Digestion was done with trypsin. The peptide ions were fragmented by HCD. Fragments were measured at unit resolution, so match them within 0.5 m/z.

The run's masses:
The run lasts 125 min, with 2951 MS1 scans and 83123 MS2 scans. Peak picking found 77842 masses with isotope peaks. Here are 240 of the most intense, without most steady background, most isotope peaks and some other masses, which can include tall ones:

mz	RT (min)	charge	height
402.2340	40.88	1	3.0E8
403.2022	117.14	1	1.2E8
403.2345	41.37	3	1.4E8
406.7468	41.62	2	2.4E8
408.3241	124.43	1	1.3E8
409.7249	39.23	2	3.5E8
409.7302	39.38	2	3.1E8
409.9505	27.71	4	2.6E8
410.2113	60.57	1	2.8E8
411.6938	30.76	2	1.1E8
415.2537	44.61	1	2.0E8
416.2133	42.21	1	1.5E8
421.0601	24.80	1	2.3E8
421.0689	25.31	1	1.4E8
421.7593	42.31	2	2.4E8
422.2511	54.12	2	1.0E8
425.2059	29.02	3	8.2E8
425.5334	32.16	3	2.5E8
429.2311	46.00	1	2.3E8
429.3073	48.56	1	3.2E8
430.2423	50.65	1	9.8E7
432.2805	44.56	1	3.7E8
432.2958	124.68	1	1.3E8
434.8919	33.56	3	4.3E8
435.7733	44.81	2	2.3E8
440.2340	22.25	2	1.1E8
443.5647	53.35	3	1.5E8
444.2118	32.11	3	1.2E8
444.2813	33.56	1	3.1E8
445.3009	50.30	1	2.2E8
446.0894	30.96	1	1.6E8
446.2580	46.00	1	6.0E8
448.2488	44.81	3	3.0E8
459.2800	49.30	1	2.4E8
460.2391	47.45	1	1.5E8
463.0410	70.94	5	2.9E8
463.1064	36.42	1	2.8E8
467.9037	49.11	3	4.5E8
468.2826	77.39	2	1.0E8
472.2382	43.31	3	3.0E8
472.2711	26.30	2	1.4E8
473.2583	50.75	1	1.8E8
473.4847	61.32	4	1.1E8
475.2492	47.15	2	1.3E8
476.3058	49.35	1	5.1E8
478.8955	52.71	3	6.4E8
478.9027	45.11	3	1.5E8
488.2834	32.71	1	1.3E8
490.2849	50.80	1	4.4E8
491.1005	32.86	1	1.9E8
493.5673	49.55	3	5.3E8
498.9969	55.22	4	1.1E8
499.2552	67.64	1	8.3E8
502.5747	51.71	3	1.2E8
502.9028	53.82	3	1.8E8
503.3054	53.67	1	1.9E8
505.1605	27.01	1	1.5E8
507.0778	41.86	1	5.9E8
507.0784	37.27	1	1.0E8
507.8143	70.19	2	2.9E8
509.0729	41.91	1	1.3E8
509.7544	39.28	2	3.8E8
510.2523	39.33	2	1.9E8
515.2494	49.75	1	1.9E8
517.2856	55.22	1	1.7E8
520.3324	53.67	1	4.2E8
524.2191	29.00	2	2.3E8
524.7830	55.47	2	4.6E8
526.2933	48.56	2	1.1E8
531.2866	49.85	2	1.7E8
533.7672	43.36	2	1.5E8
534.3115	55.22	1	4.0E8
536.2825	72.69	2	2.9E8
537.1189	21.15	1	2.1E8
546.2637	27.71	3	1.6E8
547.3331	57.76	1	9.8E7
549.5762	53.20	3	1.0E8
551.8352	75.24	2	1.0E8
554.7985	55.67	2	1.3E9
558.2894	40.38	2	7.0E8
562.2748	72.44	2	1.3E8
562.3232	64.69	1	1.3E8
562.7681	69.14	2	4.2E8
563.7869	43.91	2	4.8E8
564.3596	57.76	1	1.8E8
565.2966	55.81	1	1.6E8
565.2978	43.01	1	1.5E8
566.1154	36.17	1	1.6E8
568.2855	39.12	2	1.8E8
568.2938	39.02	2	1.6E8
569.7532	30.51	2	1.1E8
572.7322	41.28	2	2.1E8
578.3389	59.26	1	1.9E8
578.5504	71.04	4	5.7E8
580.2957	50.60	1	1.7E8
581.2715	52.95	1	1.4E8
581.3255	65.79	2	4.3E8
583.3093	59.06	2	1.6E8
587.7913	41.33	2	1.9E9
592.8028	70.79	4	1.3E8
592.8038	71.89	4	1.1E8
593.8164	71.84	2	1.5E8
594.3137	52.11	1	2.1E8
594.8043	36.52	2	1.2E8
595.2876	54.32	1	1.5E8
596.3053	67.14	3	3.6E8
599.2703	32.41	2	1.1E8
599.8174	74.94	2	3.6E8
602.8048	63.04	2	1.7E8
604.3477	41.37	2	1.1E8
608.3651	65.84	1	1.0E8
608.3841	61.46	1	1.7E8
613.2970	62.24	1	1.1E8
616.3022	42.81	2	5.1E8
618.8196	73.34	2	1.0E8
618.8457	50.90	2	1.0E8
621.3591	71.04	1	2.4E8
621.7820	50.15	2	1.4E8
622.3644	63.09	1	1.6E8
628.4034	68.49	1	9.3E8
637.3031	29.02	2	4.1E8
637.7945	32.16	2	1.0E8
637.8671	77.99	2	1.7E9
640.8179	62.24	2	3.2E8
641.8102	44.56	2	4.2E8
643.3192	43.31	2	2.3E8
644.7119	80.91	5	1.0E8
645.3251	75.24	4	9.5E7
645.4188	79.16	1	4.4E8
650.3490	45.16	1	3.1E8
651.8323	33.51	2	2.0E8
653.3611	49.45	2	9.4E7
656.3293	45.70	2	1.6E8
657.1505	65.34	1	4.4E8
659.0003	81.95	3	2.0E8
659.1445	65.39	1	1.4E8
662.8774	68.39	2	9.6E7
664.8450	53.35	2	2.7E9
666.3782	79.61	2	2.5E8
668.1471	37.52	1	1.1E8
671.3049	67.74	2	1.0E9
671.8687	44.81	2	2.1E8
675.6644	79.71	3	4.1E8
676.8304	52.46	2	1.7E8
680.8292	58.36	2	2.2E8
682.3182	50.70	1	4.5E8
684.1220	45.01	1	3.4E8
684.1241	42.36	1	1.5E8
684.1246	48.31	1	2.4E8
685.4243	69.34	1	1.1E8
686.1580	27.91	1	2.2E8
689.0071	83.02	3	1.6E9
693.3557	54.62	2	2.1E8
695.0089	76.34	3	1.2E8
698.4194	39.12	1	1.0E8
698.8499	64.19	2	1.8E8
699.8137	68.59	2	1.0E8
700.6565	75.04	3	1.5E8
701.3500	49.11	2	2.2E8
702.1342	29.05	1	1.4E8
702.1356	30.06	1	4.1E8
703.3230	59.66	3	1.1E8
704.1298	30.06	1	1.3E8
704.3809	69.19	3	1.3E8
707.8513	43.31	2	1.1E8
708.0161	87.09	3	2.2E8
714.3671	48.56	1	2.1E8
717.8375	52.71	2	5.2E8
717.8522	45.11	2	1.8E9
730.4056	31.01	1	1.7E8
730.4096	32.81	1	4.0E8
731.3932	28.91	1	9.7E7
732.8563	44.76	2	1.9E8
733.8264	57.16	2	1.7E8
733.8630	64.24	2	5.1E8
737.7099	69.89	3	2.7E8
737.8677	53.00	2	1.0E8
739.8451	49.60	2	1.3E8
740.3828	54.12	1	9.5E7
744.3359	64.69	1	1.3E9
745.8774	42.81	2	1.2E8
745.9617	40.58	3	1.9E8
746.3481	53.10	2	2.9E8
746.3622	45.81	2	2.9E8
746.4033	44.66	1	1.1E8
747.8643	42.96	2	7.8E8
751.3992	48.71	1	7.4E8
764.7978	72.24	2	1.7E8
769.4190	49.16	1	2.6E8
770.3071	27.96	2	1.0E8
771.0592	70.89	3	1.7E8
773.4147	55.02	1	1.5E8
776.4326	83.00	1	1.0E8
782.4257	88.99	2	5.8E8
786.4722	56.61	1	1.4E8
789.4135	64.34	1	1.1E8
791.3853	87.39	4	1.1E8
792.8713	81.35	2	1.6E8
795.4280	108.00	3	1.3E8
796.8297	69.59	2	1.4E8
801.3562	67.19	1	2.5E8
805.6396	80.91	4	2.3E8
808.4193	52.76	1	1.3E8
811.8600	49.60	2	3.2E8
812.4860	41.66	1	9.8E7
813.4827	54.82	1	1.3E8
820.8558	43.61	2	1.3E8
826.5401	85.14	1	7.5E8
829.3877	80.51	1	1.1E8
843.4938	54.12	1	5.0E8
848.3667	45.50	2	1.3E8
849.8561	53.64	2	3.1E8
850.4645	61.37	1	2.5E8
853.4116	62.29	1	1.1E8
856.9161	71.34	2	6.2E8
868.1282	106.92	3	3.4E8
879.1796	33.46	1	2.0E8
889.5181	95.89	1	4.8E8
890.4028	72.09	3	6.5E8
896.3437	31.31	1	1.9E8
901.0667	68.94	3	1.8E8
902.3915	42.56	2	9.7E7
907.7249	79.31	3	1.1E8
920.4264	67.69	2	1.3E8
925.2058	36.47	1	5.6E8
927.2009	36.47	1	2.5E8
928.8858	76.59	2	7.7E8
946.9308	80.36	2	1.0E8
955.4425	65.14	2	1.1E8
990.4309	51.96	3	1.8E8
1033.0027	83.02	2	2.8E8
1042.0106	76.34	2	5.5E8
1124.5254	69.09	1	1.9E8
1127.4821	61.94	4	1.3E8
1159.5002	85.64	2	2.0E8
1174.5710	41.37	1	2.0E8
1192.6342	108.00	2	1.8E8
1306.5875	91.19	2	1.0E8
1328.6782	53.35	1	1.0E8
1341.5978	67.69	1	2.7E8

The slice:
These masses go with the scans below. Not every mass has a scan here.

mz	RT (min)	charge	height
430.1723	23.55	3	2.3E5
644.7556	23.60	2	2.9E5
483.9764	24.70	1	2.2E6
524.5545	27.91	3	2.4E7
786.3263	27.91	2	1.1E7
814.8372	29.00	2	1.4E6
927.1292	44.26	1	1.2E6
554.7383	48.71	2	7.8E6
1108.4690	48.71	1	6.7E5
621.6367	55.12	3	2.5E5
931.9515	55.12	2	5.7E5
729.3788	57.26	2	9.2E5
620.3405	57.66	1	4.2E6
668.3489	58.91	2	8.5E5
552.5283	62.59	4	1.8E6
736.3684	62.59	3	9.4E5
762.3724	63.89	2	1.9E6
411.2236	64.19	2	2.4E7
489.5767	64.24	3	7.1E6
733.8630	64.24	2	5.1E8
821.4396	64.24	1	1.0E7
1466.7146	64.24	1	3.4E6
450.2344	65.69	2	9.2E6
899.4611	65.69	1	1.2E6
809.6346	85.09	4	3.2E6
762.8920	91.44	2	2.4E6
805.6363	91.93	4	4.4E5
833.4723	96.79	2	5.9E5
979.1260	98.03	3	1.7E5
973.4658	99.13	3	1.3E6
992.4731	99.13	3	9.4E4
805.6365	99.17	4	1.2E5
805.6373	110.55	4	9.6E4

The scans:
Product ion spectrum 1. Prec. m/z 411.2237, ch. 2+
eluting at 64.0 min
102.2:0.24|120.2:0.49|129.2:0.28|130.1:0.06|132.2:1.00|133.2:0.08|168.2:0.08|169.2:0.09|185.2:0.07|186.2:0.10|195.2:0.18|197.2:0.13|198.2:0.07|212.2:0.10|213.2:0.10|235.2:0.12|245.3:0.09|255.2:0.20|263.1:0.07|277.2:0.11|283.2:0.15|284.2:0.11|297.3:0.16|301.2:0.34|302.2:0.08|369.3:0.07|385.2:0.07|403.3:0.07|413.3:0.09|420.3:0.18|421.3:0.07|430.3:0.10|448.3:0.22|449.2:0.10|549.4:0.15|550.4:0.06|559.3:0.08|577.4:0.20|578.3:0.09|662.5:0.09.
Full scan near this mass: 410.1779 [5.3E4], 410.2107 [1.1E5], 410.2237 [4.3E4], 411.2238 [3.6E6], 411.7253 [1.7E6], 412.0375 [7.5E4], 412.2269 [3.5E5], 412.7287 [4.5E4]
Candidate: KGDFELL - confident, 99%
Peaks accounted for: Imm-F = 120.2, y1 = 132.2, b2-H2O = 168.2, b2-NH3 = 169.2, b2 = 186.2, y2 = 245.3, b3-H2O = 283.2, b3 = 301.2, a4 = 420.3, b4-H2O = 430.3, b4 = 448.3, b5-H2O = 559.3, b5 = 577.4, b5 iso1 = 578.3

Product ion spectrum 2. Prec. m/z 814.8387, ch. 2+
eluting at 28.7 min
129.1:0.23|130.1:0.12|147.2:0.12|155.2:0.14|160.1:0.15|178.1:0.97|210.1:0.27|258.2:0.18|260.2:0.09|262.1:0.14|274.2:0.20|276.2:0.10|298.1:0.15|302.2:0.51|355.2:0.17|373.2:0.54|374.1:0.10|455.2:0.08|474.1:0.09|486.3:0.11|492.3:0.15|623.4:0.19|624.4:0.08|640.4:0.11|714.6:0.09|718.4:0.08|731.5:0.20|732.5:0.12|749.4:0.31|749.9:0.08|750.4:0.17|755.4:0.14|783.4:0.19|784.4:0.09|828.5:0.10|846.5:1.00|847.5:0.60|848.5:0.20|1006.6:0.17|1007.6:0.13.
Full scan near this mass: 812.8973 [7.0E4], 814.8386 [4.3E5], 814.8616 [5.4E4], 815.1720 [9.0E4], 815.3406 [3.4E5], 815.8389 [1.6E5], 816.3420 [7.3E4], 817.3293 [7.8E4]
Candidate: [Carbamidomethyl]-DEAIHC[Carbamidomethyl]PPC[Carbamidomethyl]SEEK - tentative, 55% / DE[Carbamidomethyl]AIHC[Carbamidomethyl]PPC[Carbamidomethyl]SEEK - doubtful, 15% / D[Carbamidomethyl]EAIHC[Carbamidomethyl]PPC[Carbamidomethyl]SEEK - doubtful, 5%
The site of the modification is ambiguous.
Fragments explained for the first candidate: y1 = 147.2, y2-H2O = 258.2, a2 = 274.2, y2 = 276.2, b2 = 302.2, b3-H2O = 355.2, b3 = 373.2, b3 iso1 = 374.1, b4 = 486.3, y4 = 492.3, b5 = 623.4, b5 iso1 = 624.4, y6 = 749.4, a6 = 755.4, b6 = 783.4, b6 iso1 = 784.4, y7-H2O = 828.5, y7 = 846.5, y7 iso1 = 847.5, y8 = 1006.6, y8 iso1 = 1007.6

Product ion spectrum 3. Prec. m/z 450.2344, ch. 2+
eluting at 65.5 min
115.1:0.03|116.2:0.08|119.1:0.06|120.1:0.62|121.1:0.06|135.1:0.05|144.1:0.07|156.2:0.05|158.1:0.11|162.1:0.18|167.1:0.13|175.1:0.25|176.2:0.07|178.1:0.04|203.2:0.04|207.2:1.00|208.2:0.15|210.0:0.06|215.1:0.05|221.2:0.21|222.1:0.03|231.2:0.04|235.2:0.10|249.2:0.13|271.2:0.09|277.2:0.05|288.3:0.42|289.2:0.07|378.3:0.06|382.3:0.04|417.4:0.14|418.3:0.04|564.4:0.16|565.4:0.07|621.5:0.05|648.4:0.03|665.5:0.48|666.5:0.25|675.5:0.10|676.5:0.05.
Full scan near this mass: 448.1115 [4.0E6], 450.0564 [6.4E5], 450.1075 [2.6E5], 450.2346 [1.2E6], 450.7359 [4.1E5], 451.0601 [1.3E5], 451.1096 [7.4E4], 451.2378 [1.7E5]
Candidate: SFTFELR - confident, 99%
Peaks accounted for: Imm-F = 120.1, y1-NH3 = 158.1, y1 = 175.1, a2 = 207.2, b2 = 235.2, y2-NH3 = 271.2, y2 = 288.3, y3 = 417.4, y3 iso1 = 418.3, y4 = 564.4, y4 iso1 = 565.4, y5-NH3 = 648.4, y5 = 665.5, y5 iso1 = 666.5

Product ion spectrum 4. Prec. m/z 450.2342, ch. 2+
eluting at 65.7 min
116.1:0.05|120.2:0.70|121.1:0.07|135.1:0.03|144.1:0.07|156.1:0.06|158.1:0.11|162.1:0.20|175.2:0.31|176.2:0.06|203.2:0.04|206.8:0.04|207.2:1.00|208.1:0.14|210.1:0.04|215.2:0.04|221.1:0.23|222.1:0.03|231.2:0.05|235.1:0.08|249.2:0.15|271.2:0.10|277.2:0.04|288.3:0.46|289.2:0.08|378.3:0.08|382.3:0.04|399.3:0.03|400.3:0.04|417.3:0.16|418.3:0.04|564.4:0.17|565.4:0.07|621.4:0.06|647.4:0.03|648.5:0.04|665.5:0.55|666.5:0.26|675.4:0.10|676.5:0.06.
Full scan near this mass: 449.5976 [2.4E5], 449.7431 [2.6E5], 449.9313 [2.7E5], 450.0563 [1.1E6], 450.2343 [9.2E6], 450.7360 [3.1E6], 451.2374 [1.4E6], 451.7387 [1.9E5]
Same precursor as scan 3 and at about the same time. Shared peaks include scan 3's b2, y1, y2, y3, y4 and y5.
Candidate: SFTFELR - confident, 99%
Peaks accounted for: Imm-F = 120.2, y1-NH3 = 158.1, y1 = 175.2, a2 = 207.2, b2 = 235.1, y2-NH3 = 271.2, y2 = 288.3, y3-H2O = 399.3, y3-NH3 = 400.3, y3 = 417.3, y3 iso1 = 418.3, y4 = 564.4, y4 iso1 = 565.4, y5-H2O = 647.4, y5-NH3 = 648.5, y5 = 665.5, y5 iso1 = 666.5

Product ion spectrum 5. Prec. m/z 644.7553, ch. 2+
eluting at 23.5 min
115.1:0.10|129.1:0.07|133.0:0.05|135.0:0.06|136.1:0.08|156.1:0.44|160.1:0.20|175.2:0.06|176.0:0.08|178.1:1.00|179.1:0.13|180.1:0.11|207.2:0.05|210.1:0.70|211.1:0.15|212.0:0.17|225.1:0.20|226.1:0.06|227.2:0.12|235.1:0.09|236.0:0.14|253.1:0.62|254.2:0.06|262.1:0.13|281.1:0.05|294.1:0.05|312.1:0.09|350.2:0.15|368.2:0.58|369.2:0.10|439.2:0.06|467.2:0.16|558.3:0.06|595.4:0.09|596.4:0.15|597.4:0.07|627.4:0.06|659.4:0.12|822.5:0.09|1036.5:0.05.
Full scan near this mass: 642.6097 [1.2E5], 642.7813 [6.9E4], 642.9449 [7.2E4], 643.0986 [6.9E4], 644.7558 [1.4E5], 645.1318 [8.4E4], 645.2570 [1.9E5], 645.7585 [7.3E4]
Candidate: DHDVYTGNC[Carbamidomethyl]AH - confident, 99%
Peaks accounted for: Imm-Y = 136.1, y1 = 156.1, a2 = 225.1, y2 = 227.2, b2-H2O = 235.1, b2 = 253.1, b3-H2O = 350.2, b3 = 368.2, a4 = 439.2, b4 = 467.2, y5 = 558.3, y6 = 659.4, y7 = 822.5, y9 = 1036.5

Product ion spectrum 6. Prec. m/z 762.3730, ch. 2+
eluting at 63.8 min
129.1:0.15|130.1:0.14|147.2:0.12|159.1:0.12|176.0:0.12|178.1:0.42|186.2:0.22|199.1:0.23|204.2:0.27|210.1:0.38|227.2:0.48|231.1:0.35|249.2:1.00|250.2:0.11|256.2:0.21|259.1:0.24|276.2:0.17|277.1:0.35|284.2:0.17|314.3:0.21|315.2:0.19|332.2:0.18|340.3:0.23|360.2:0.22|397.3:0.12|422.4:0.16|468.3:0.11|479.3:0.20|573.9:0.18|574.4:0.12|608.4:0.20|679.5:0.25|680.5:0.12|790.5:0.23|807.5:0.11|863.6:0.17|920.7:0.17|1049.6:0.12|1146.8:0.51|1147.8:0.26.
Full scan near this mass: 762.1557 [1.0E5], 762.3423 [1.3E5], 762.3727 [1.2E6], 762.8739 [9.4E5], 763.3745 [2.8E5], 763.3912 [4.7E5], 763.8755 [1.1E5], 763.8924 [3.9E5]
Candidate: no reliable match

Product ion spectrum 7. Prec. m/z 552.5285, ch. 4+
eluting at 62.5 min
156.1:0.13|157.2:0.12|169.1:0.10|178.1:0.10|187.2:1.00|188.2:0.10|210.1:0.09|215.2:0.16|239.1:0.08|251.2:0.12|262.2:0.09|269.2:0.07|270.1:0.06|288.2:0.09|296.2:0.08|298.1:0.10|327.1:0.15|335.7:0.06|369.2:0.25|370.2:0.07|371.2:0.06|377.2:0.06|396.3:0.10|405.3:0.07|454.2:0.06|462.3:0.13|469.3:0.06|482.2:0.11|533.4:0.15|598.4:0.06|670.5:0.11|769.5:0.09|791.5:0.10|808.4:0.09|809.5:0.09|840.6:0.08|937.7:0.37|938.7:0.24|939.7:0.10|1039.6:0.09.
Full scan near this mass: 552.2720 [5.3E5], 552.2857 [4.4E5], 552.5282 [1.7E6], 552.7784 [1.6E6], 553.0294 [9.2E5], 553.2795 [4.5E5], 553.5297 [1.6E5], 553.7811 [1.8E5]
Candidate: TLAC[Carbamidomethyl]HLPNDFTPAVHASLDK - confident, 99%
Peaks accounted for: a2 = 187.2, b2 = 215.2, y2 = 262.2, y6++ = 335.7, y11+++ = 396.3, b8++ = 454.2, y4 = 462.3, y9++ = 469.3, y5 = 533.4, y6 = 670.5, y7 or b14++ = 769.5, y8 = 840.6, y9 = 937.7, y9 iso1 = 938.7

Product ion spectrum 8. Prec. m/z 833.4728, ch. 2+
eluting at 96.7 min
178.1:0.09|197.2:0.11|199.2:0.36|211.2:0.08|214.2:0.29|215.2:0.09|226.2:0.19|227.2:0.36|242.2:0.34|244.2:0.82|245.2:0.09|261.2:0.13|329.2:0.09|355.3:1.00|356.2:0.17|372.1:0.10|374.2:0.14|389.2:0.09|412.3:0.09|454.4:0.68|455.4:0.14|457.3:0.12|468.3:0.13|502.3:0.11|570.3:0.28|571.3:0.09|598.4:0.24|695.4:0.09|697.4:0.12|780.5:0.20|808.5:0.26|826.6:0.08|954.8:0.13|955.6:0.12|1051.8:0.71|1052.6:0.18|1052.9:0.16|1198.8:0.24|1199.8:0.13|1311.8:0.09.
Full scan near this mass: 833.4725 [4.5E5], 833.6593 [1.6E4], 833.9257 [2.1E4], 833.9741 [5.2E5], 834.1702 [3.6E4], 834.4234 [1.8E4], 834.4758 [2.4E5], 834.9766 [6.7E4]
Candidate: LLQIFPGAEGWPLPK - confident, 99%
Peaks accounted for: a2 = 199.2, y2-H2O = 226.2, b2 = 227.2, y2 = 244.2, b3 = 355.3, b3 iso1 = 356.2, y4 = 454.4, y4 iso1 = 455.4, b4 = 468.3, b5-NH3 = 598.4, b6-NH3 = 695.4, y6 = 697.4, y7-H2O = 808.5, y7 = 826.6, y10 = 1051.8, y10 iso1 = 1052.6, y11 = 1198.8, y11 iso1 = 1199.8, y12 = 1311.8

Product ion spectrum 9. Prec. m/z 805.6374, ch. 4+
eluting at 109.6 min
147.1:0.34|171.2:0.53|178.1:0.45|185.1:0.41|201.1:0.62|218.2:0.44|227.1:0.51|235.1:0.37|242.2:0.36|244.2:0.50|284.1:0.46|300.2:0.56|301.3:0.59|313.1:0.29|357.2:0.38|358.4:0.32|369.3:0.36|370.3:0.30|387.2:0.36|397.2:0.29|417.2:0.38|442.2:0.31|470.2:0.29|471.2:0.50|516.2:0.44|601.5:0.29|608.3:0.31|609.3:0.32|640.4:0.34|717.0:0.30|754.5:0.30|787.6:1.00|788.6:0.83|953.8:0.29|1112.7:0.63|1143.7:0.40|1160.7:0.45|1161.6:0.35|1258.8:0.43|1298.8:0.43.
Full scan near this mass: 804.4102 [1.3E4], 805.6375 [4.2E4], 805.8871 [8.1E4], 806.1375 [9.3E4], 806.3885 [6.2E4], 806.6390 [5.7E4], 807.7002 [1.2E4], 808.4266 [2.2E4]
Candidate: unidentified

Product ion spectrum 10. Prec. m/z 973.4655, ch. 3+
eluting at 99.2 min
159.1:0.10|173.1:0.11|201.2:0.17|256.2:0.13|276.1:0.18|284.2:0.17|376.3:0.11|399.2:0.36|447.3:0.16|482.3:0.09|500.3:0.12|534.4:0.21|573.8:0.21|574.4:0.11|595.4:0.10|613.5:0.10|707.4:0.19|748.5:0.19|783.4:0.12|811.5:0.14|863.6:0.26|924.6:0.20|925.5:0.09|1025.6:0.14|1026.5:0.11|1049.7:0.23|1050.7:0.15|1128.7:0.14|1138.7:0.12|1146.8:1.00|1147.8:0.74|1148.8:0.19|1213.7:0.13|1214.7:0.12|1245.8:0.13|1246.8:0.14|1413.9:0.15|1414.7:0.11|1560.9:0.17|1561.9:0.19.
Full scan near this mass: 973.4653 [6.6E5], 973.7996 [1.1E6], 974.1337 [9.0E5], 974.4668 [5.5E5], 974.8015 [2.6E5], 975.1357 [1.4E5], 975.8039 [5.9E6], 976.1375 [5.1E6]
Candidate: AEGNGNMHITLC[Carbamidomethyl]DFIVPWDTLSATQK - confident, 99%
Peaks accounted for: Imm-W = 159.1, b2 = 201.2, y3 = 376.3, y4 = 447.3, y5 = 534.4, y10++ = 573.8, b13++ = 707.4, y7 = 748.5, b8 = 811.5, y8 = 863.6, b9 = 924.6, b9 iso1 = 925.5, b10 = 1025.6, b10 iso1 = 1026.5, y9 = 1049.7, y9 iso1 = 1050.7, y10-H2O = 1128.7, b11 = 1138.7, y10 = 1146.8, y10 iso1 = 1147.8, y11 or y21++ = 1245.8

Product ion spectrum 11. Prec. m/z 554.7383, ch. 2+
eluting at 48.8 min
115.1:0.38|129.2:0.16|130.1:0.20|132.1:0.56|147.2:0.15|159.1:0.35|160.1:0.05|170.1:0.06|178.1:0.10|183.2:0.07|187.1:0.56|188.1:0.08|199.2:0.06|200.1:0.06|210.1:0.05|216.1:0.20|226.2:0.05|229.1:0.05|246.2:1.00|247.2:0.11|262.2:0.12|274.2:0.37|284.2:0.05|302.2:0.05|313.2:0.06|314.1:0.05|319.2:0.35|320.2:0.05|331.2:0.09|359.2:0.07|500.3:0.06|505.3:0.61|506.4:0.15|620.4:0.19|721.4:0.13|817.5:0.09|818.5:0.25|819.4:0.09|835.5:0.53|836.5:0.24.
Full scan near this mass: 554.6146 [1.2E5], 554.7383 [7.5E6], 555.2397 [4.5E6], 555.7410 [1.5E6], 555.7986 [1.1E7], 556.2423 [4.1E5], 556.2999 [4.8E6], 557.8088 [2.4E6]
Candidate: SWNTDWGDK - confident, 99%
Peaks accounted for: y1-H2O = 129.2, y1-NH3 = 130.1, y1 = 147.2, Imm-W = 159.1, a2 = 246.2, y2 = 262.2, b2 = 274.2, y3-NH3 = 302.2, y3 = 319.2, y4 = 505.3, y4 iso1 = 506.4, y5 = 620.4, y6 = 721.4, y7-H2O = 817.5, y7-NH3 = 818.5, y7-NH3 iso1 = 819.4, y7 = 835.5, y7 iso1 = 836.5

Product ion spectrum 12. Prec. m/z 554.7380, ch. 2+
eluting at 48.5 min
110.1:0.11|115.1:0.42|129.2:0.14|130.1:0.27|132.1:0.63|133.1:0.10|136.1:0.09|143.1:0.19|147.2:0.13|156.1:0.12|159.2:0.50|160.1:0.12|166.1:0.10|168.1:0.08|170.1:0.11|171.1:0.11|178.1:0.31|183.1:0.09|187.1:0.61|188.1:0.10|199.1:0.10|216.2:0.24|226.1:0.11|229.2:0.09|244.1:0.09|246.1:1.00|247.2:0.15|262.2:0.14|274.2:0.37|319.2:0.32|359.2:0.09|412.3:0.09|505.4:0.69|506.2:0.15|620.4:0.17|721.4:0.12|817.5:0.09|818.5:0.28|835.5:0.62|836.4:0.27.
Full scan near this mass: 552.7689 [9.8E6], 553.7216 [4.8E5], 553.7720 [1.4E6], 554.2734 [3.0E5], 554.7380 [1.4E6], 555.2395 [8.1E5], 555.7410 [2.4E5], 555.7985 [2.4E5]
Same precursor as scan 11 and at about the same time. Shared peaks include that scan's b2, y1, y2, y3, y4, y5, y6 and y7.
Candidate: SWNTDWGDK - confident, 99%
Peaks accounted for: y1-H2O = 129.2, y1 = 147.2, Imm-W = 159.2, a2 = 246.1, y2 = 262.2, b2 = 274.2, y3 = 319.2, y4 = 505.4, y4 iso1 = 506.2, y5 = 620.4, y6 = 721.4, y7 = 835.5, y7 iso1 = 836.4

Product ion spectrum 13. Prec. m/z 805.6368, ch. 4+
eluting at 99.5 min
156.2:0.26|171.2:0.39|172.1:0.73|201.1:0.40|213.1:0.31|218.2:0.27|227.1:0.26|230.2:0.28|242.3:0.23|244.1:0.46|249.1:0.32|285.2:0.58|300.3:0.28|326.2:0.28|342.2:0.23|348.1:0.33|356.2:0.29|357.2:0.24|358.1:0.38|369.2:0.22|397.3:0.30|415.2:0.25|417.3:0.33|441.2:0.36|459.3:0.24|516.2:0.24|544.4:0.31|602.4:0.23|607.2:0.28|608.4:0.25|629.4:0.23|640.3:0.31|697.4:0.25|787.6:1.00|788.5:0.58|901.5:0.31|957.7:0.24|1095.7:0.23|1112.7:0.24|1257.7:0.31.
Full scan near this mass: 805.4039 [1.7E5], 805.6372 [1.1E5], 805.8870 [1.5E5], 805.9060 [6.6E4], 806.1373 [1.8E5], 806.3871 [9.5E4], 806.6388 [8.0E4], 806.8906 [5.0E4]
Candidate: KDPEGLFLQDNIVAEFSVDENGH[Carbamidomethyl]MSATAK - doubtful, 20% / KDPEGLFLQDNIVAE[Carbamidomethyl]FSVDENGHMSATAK - doubtful, 5% / KDPEGLFLQDNIVAEFSVDE[Carbamidomethyl]NGHMSATAK - doubtful, 5%
The site of the modification is ambiguous.
Fragments explained for the first candidate: b3++ = 171.2, y2 = 218.2, b2-NH3 = 227.1, b2 = 244.1, y5-H2O = 459.3, b11++ = 629.4, b6 = 640.3, b7 = 787.6, b7 iso1 = 788.5, b11 = 1257.7

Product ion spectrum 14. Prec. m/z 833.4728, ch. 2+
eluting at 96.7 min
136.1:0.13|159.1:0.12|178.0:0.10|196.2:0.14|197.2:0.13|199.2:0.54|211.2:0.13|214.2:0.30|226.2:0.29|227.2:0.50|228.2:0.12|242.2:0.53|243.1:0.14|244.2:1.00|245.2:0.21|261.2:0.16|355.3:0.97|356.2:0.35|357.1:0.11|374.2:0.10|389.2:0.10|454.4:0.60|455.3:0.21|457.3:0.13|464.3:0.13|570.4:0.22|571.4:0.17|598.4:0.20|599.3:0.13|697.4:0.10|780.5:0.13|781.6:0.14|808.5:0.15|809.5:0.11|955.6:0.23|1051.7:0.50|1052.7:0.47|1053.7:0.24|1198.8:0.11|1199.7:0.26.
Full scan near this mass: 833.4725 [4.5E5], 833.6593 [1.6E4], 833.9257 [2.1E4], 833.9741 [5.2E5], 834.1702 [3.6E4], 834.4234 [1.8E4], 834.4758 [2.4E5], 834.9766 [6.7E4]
The same precursor as scan 8 and at about the same time. The peaks in common include that scan's b2, b3, y2, y4, y6, y10 and y11.
Candidate: LLQIFPGAEGWPLPK - confident, 99%
Peaks accounted for: Imm-W = 159.1, a2 = 199.2, y2-H2O = 226.2, b2 = 227.2, y2 = 244.2, b3 = 355.3, y4 = 454.4, y4 iso1 = 455.3, b5-NH3 = 598.4, y6 = 697.4, y7-H2O = 808.5, y10 = 1051.7, y11 = 1198.8

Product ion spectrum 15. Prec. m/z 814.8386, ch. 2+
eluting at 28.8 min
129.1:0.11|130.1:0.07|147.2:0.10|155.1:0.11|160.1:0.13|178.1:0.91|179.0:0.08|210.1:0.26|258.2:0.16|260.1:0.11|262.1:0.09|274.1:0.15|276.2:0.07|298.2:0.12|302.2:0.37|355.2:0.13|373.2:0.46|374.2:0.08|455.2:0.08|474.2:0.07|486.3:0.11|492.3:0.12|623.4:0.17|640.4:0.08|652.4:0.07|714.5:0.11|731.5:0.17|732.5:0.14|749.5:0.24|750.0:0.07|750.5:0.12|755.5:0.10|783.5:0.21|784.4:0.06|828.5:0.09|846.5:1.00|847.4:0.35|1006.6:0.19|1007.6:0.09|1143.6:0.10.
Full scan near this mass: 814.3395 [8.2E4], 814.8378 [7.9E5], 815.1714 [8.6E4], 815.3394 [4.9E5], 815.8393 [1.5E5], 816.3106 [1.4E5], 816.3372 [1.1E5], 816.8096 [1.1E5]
Candidate: [Carbamidomethyl]-DEAIHC[Carbamidomethyl]PPC[Carbamidomethyl]SEEK - tentative, 55% / DE[Carbamidomethyl]AIHC[Carbamidomethyl]PPC[Carbamidomethyl]SEEK - doubtful, 10% / D[Carbamidomethyl]EAIHC[Carbamidomethyl]PPC[Carbamidomethyl]SEEK - doubtful, 5%
The site of the modification is ambiguous.
Fragments explained for the first candidate: y1-H2O = 129.1, y1 = 147.2, y2-H2O = 258.2, a2 = 274.1, y2 = 276.2, b2 = 302.2, b3-H2O = 355.2, b3 = 373.2, b3 iso1 = 374.2, y4-H2O = 474.2, b4 = 486.3, y4 = 492.3, b5 = 623.4, y5 = 652.4, y6-H2O = 731.5, y6 = 749.5, a6 = 755.5, b6 = 783.5, b6 iso1 = 784.4, y7-H2O = 828.5, y7 = 846.5, y7 iso1 = 847.4, y8 = 1006.6, y8 iso1 = 1007.6, y9 = 1143.6

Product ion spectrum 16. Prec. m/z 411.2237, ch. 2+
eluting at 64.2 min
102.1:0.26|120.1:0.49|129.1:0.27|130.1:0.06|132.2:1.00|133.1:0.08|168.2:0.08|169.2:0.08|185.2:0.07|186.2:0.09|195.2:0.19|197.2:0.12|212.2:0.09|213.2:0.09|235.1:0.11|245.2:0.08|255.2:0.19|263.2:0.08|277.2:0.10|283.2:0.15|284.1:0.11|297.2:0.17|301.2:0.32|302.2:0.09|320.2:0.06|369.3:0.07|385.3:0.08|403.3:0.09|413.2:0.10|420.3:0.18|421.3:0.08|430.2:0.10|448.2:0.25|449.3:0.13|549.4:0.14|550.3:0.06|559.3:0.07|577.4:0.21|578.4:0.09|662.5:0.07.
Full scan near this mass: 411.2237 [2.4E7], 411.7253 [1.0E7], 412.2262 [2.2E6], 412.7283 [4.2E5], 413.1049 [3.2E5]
Same precursor as scan 1 and at about the same time. Recurring here: scan 1's b2, b3, b4, b5, y1 and y2.
Candidate: KGDFELL - confident, 99%
Peaks accounted for: Imm-F = 120.1, y1 = 132.2, b2-H2O = 168.2, b2 = 186.2, y2 = 245.2, b3-H2O = 283.2, b3 = 301.2, b4-H2O = 430.2, b4 = 448.2, a5 = 549.4, b5-H2O = 559.3, b5 = 577.4, b5 iso1 = 578.4, a6 = 662.5

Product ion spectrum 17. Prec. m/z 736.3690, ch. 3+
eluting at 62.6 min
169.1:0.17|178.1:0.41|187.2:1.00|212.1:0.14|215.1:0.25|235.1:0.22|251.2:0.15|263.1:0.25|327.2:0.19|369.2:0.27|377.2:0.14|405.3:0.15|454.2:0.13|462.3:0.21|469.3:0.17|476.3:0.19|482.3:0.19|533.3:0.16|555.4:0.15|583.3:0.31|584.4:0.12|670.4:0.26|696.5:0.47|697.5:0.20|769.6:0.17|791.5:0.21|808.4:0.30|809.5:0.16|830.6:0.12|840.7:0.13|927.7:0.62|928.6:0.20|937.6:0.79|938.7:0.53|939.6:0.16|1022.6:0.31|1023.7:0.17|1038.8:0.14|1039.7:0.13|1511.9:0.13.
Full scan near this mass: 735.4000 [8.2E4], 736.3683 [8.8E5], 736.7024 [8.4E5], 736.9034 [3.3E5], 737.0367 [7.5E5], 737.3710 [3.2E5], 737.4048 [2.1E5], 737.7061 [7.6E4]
Same neutral mass as scan 7, in a different charge state and at about the same time. The peaks in common include that scan's b2, b8++, y4, y5, y6, y8, y9 and y9++.
Candidate: TLAC[Carbamidomethyl]HLPNDFTPAVHASLDK - confident, 99%
Peaks accounted for: a2 = 187.2, b2 = 215.1, b8++ = 454.2, y4 = 462.3, y9++ = 469.3, y5 = 533.3, a5 = 555.4, b5 = 583.3, b5 iso1 = 584.4, y6 = 670.4, b6 = 696.5, b6 iso1 = 697.5, y7 or b14++ = 769.6, y8 = 840.7, y9 = 937.6, y9 iso1 = 938.7, b9 = 1022.6, b9 iso1 = 1023.7, y10 = 1038.8, y14 = 1511.9

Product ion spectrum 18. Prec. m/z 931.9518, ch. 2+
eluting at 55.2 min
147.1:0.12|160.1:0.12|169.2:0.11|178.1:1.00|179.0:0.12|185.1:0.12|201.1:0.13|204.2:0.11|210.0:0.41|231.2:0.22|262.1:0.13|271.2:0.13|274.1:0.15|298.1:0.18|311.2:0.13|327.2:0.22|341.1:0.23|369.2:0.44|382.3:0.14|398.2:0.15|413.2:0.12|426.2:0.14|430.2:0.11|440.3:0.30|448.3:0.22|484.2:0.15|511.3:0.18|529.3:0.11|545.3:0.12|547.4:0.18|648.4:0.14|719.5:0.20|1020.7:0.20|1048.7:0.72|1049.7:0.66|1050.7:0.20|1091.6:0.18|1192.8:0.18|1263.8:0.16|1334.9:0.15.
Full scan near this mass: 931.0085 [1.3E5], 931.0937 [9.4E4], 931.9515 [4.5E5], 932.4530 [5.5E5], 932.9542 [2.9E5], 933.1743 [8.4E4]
Candidate: EEGAAAAATAATEATVATEK - confident, 99%
Peaks accounted for: a2 = 231.2, b3-H2O = 298.1, b4-H2O = 369.2, b5-H2O = 440.3, y4 = 448.3, b6-H2O = 511.3, b6 = 529.3, y5 = 547.4, y6 = 648.4, y7 = 719.5, y10 = 1020.7, y11 = 1091.6, y12 = 1192.8, y13 = 1263.8, y14 = 1334.9

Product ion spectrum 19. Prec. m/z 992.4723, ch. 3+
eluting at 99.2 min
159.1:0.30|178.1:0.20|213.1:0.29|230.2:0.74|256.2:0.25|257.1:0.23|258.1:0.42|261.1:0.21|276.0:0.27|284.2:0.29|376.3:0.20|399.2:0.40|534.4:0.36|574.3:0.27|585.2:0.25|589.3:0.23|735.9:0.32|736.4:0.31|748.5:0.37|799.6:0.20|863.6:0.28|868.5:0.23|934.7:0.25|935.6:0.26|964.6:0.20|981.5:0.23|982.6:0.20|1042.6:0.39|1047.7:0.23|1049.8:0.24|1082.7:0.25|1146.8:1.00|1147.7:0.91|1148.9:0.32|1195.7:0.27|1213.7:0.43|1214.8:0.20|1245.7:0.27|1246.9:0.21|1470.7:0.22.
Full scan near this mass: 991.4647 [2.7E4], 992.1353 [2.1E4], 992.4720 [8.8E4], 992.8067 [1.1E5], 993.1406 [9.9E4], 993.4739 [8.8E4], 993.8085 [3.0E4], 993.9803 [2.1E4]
Candidate: [Carbamidomethyl]-AEGNGNMHITLC[Carbamidomethyl]DFIVPWDTLSATQK - doubtful, 35% / AEGNGNMH[Carbamidomethyl]ITLC[Carbamidomethyl]DFIVPWDTLSATQK - doubtful, 15% / AE[Carbamidomethyl]GNGNMHITLC[Carbamidomethyl]DFIVPWDTLSATQK - doubtful, 15%
The site of the modification is ambiguous.
Fragments explained for the first candidate: Imm-W = 159.1, a2 = 230.2, b2 = 258.1, y3 = 376.3, y5 = 534.4, y10++ = 574.3, b13++ = 735.9, y7 = 748.5, y8 = 863.6, b8 = 868.5, b9 = 981.5, y9 = 1049.8, b10 = 1082.7, y10 = 1146.8, y10 iso1 = 1147.7, b11 = 1195.7, y11 = 1245.7, y11 iso1 = 1246.9, b13 = 1470.7

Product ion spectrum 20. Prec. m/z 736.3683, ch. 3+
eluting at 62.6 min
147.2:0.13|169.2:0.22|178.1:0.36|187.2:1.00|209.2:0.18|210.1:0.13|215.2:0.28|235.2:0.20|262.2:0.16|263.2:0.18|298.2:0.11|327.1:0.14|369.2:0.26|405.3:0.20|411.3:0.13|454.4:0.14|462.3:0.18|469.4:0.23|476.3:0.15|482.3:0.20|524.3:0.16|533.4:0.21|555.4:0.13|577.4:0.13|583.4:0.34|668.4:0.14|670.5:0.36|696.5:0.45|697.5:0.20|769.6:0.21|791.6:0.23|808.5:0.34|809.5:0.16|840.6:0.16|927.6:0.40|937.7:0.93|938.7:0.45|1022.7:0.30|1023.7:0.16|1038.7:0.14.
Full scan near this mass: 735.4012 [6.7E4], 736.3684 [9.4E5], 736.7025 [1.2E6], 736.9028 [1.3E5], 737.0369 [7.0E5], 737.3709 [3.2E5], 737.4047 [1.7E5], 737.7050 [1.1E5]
The same neutral mass as scan 7, at another charge and at about the same time. The peaks in common include that scan's b8++, y2, y4, y5, y6, y8, y9 and y9++.
Candidate: TLAC[Carbamidomethyl]HLPNDFTPAVHASLDK - confident, 99%
Peaks accounted for: y1 = 147.2, a2 = 187.2, b2 = 215.2, y2 = 262.2, b8++ = 454.4, y4 = 462.3, y9++ = 469.4, y5 = 533.4, a5 = 555.4, b5 = 583.4, a6 = 668.4, y6 = 670.5, b6 = 696.5, b6 iso1 = 697.5, y7 or b14++ = 769.6, y8 = 840.6, y9 = 937.7, y9 iso1 = 938.7, y10 = 1038.7

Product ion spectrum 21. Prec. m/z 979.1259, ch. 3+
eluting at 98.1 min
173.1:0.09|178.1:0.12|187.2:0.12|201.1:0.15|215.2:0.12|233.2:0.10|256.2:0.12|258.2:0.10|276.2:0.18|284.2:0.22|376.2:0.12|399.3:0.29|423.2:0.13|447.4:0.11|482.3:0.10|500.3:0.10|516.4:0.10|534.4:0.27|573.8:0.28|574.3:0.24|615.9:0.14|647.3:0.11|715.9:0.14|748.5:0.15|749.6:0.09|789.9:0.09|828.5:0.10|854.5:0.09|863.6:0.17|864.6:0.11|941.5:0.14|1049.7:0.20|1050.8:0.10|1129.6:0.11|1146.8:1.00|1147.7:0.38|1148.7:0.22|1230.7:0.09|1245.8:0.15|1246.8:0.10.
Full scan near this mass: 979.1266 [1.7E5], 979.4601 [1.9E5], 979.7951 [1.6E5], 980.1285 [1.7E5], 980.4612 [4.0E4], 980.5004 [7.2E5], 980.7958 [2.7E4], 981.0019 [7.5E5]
Compared with scan 10, this peptide measures about 16.98 Da heavier. Shared peaks include that scan's b2, y3, y4, y5, y7, y8, y9 and y10. Shifted by that mass, divided by the ion's charge: scan 10's b8 to 828.5, b9 to 941.5, b13++ to 715.9.
Candidate: AEGN[Deamidated]GNM[Oxidation]HITLC[Carbamidomethyl]DFIVPWDTLSATQK - leaning, 80% / AEGNGN[Deamidated]M[Oxidation]HITLC[Carbamidomethyl]DFIVPWDTLSATQK - doubtful, 15%
The site of the modification is ambiguous.
Fragments explained for the first candidate: a2 = 173.1, b2 = 201.1, b3 = 258.2, y3 = 376.2, y4 = 447.4, y5-H2O or a6 = 516.4, y5 = 534.4, y6 = 647.3, b13++ = 715.9, y7 = 748.5, y7 iso1 = 749.6, b8 = 828.5, y8 = 863.6, y8 iso1 = 864.6, b9 = 941.5, y9 = 1049.7, y9 iso1 = 1050.8, y10-NH3 = 1129.6, y10 = 1146.8, y10 iso1 = 1147.7, y11 = 1245.8, y11 iso1 = 1246.8

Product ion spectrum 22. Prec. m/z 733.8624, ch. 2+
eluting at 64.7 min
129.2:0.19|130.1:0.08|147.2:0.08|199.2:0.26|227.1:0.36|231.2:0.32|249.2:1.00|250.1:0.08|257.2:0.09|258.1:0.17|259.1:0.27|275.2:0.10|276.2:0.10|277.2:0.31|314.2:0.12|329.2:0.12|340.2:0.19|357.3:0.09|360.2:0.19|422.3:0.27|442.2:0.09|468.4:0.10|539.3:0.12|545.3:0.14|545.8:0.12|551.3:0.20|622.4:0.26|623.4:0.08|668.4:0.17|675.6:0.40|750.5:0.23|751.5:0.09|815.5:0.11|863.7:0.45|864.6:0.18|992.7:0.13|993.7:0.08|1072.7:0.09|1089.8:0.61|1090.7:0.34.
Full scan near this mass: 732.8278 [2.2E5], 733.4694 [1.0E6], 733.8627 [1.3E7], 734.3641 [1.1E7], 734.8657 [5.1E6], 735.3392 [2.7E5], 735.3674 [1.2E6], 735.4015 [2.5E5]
Candidate: EFTPELQAEFQK - confident, 99%
Peaks accounted for: y1-H2O = 129.2, y1 = 147.2, a2 = 249.2, y2-H2O = 257.2, y2-NH3 = 258.1, b2-H2O = 259.1, y2 = 275.2, b2 = 277.2, b3-H2O = 360.2, y3 = 422.3, y9++ = 545.3, y4 = 551.3, y5 = 622.4, y5 iso1 = 623.4, y6 = 750.5, y6 iso1 = 751.5, y7 = 863.7, y7 iso1 = 864.6, y8 = 992.7, y8 iso1 = 993.7, y9-NH3 = 1072.7, y9 = 1089.8, y9 iso1 = 1090.7

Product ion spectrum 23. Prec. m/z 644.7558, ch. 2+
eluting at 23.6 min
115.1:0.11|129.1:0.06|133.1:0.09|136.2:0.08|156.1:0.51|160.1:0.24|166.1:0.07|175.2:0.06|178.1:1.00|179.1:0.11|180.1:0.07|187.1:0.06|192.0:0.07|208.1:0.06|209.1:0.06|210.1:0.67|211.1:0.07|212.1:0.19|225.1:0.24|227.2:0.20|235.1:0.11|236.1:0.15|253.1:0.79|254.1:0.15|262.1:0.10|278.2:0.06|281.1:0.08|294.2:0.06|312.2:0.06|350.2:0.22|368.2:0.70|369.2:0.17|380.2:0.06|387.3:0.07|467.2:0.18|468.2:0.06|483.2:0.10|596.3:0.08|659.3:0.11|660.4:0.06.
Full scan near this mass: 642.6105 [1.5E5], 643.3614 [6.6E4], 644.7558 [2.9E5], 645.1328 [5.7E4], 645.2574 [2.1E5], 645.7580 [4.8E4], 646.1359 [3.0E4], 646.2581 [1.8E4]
The same precursor as scan 5 and at about the same time. The peaks in common include that scan's b2, b3, b4, y1, y2 and y6.
Candidate: DHDVYTGNC[Carbamidomethyl]AH - confident, 99%
Peaks accounted for: Imm-Y = 136.2, y1 = 156.1, y2-H2O = 209.1, y2-NH3 = 210.1, a2 = 225.1, y2 = 227.2, b2-H2O = 235.1, b2-NH3 = 236.1, b2 = 253.1, b3-H2O = 350.2, b3 = 368.2, b4 = 467.2, b4 iso1 = 468.2, y4-H2O = 483.2, y6 = 659.3, y6 iso1 = 660.4

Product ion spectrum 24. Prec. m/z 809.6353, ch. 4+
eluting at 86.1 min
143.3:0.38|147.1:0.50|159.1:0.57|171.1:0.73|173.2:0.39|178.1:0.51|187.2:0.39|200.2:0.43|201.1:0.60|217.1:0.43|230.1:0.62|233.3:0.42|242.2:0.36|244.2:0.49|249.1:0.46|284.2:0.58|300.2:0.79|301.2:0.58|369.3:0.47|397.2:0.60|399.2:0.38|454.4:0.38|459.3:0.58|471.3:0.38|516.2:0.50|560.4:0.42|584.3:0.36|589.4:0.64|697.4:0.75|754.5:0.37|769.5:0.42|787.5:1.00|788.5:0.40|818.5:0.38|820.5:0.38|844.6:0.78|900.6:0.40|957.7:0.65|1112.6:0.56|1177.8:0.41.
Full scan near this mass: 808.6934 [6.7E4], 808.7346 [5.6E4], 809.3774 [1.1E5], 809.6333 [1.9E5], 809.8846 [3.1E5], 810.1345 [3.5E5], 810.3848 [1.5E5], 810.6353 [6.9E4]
Candidate: [Carbamidomethyl]-KDPEGLFLQDNIVAEFSVDENGHM[Oxidation]SATAK - doubtful, 35%
Peaks accounted for: y1 = 147.1, b5 = 584.3, b6 = 697.4, y8 = 818.5, b7 = 844.6, b8 = 957.7

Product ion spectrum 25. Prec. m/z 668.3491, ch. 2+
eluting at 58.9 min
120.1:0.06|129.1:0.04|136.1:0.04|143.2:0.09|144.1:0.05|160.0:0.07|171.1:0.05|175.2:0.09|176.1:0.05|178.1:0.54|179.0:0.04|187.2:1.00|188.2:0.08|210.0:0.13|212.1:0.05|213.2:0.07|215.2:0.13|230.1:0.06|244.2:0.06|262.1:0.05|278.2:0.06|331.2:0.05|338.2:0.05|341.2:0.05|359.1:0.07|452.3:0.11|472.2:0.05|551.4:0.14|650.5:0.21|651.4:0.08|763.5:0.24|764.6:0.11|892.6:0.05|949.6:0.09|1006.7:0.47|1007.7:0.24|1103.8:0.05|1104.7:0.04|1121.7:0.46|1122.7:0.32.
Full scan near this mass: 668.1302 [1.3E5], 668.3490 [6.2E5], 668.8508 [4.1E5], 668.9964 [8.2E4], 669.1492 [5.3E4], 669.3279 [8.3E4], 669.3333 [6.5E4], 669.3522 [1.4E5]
Candidate: TLDGGELVVNYR - confident, 99%
Peaks accounted for: Imm-Y = 136.1, y1 = 175.2, a2 = 187.2, b2 = 215.2, y2 = 338.2, a4 = 359.1, y3 = 452.3, y4 = 551.4, y5 = 650.5, y5 iso1 = 651.4, y6 = 763.5, y6 iso1 = 764.6, y7 = 892.6, y8 = 949.6, y9 = 1006.7, y9 iso1 = 1007.7, y10 = 1121.7, y10 iso1 = 1122.7

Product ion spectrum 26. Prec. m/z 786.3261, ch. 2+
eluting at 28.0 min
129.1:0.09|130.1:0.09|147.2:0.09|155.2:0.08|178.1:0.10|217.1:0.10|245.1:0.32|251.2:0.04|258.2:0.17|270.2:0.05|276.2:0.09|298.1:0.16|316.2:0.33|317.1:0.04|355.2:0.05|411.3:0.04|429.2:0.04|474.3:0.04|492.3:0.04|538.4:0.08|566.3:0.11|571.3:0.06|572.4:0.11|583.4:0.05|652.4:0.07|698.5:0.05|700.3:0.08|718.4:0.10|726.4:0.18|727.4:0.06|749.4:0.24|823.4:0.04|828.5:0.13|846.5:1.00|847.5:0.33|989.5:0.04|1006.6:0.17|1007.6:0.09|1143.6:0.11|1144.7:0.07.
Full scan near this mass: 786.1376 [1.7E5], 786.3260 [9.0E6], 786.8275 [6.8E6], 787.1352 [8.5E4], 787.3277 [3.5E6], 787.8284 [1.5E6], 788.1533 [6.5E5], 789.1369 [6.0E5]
Candidate: DEAIHC[Carbamidomethyl]PPC[Carbamidomethyl]SEEK - confident, 99%
Peaks accounted for: y1-H2O = 129.1, y1 = 147.2, a2 = 217.1, b2 = 245.1, y2-H2O = 258.2, y2 = 276.2, b3-H2O = 298.1, b3 = 316.2, b4-H2O = 411.3, b4 = 429.2, y4-H2O = 474.3, y4 = 492.3, a5 = 538.4, b5 = 566.3, y9++ = 572.4, y5 = 652.4, a6 = 698.5, b6 = 726.4, b6 iso1 = 727.4, y6 = 749.4, b7 = 823.4, y7-H2O = 828.5, y7 = 846.5, y7 iso1 = 847.5, y8-NH3 = 989.5, y8 = 1006.6, y8 iso1 = 1007.6, y9 = 1143.6, y9 iso1 = 1144.7

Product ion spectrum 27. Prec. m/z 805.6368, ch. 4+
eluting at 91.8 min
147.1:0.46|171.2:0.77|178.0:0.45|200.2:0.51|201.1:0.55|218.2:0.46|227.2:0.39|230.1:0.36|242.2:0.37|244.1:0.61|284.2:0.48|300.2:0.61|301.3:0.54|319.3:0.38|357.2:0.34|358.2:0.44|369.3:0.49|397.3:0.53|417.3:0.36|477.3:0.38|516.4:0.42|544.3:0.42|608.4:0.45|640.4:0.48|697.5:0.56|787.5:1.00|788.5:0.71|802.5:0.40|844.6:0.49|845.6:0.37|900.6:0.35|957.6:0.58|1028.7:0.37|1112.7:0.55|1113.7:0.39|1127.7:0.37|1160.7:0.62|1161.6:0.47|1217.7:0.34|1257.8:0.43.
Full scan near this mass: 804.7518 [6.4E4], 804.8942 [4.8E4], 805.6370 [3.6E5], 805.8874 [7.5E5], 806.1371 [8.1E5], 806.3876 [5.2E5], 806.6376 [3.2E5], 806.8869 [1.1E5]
Candidate: none found

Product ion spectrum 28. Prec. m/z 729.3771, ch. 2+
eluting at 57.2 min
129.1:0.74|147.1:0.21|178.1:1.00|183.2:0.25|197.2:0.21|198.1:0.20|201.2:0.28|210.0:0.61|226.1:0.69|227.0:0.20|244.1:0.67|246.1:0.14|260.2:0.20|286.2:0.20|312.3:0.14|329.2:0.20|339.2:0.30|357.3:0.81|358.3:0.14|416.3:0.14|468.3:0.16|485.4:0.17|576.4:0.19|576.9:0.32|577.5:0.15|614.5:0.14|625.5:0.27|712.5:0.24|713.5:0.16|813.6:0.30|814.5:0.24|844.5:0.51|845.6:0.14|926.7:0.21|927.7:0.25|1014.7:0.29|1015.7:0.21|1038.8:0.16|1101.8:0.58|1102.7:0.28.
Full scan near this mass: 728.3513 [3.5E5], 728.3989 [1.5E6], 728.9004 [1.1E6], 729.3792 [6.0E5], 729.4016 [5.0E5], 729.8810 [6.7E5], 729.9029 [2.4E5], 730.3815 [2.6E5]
Candidate: GADLSGITEEQPLK - confident, 99%
Peaks accounted for: b2 = 129.1, y1 = 147.1, b3-H2O = 226.1, b3 = 244.1, y2 = 260.2, a4 = 329.2, b4-H2O or y3-H2O = 339.2, y3 or b4 = 357.3, a5 = 416.3, y4-NH3 = 468.3, y4 = 485.4, y5 or b7 = 614.5, y7 = 844.5, y7 iso1 = 845.6, y9 = 1014.7, y9 iso1 = 1015.7, y10 = 1101.8, y10 iso1 = 1102.7

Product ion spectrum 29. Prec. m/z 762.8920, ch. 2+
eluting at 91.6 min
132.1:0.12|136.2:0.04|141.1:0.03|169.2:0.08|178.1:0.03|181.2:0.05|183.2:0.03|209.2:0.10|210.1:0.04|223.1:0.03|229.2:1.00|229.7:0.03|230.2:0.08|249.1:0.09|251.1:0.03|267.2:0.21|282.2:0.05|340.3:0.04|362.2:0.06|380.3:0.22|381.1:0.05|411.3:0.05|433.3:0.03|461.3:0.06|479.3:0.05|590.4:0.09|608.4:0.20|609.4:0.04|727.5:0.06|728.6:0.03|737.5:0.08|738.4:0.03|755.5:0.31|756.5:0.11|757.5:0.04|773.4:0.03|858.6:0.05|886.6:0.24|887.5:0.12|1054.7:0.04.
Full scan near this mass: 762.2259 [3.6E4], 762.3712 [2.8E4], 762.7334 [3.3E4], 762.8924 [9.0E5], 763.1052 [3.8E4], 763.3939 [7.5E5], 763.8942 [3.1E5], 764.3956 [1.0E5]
Candidate: EHIVEFMPAIEPL - confident, 99%
Peaks accounted for: y1 = 132.1, y2 = 229.2, b2-H2O = 249.1, b2 = 267.2, y3-H2O = 340.3, b3-H2O = 362.2, b3 = 380.3, b3 iso1 = 381.1, b4-H2O = 461.3, b4 = 479.3, b5-H2O = 590.4, b5 = 608.4, b5 iso1 = 609.4, a6 = 727.5, b6-H2O = 737.5, b6 = 755.5, b6 iso1 = 756.5, b7 = 886.6, b7 iso1 = 887.5, b9 = 1054.7

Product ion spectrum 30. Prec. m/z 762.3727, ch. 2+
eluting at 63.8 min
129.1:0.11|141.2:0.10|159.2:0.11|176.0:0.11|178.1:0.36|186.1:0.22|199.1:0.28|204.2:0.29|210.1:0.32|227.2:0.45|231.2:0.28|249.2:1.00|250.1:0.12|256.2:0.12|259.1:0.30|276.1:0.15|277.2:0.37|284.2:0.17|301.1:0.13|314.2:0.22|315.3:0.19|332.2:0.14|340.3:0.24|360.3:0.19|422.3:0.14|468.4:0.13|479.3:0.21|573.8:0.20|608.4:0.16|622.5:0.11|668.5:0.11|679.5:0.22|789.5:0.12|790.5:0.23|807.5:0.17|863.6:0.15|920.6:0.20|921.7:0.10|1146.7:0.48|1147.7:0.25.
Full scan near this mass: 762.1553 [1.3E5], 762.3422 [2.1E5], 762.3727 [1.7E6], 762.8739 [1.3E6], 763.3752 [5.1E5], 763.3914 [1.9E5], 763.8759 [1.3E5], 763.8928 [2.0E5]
Candidate: unidentified

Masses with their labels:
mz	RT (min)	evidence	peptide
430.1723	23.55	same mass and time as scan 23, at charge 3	DHDVYTGNC[Carbamidomethyl]AH
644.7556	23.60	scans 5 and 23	DHDVYTGNC[Carbamidomethyl]AH
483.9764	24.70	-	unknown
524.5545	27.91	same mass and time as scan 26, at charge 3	DEAIHC[Carbamidomethyl]PPC[Carbamidomethyl]SEEK
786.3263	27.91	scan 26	DEAIHC[Carbamidomethyl]PPC[Carbamidomethyl]SEEK
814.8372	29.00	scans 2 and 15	[Carbamidomethyl]-DEAIHC[Carbamidomethyl]PPC[Carbamidomethyl]SEEK (uncertain)
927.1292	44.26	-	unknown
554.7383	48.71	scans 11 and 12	SWNTDWGDK
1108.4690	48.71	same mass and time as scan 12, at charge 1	SWNTDWGDK
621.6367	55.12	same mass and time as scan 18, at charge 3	EEGAAAAATAATEATVATEK
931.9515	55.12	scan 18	EEGAAAAATAATEATVATEK
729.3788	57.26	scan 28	GADLSGITEEQPLK
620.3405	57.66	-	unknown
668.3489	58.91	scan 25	TLDGGELVVNYR
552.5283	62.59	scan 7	TLAC[Carbamidomethyl]HLPNDFTPAVHASLDK
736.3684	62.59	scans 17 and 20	TLAC[Carbamidomethyl]HLPNDFTPAVHASLDK
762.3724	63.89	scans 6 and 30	unknown
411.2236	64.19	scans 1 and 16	KGDFELL
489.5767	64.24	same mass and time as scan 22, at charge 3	EFTPELQAEFQK
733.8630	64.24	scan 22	EFTPELQAEFQK
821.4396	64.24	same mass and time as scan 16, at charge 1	KGDFELL
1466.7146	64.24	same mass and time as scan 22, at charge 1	EFTPELQAEFQK
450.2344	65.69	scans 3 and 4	SFTFELR
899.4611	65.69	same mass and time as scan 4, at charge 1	SFTFELR
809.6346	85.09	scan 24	[Carbamidomethyl]-KDPEGLFLQDNIVAEFSVDENGHM[Oxidation]SATAK (only a guess)
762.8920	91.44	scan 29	EHIVEFMPAIEPL
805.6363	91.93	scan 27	unknown
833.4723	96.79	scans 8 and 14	LLQIFPGAEGWPLPK
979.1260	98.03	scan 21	AEGN[Deamidated]GNM[Oxidation]HITLC[Carbamidomethyl]DFIVPWDTLSATQK (site uncertain)
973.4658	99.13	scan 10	AEGNGNMHITLC[Carbamidomethyl]DFIVPWDTLSATQK
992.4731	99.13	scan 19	[Carbamidomethyl]-AEGNGNMHITLC[Carbamidomethyl]DFIVPWDTLSATQK (only a guess)
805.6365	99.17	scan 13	KDPEGLFLQDNIVAEFSVDENGH[Carbamidomethyl]MSATAK (only a guess)
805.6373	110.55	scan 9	unknown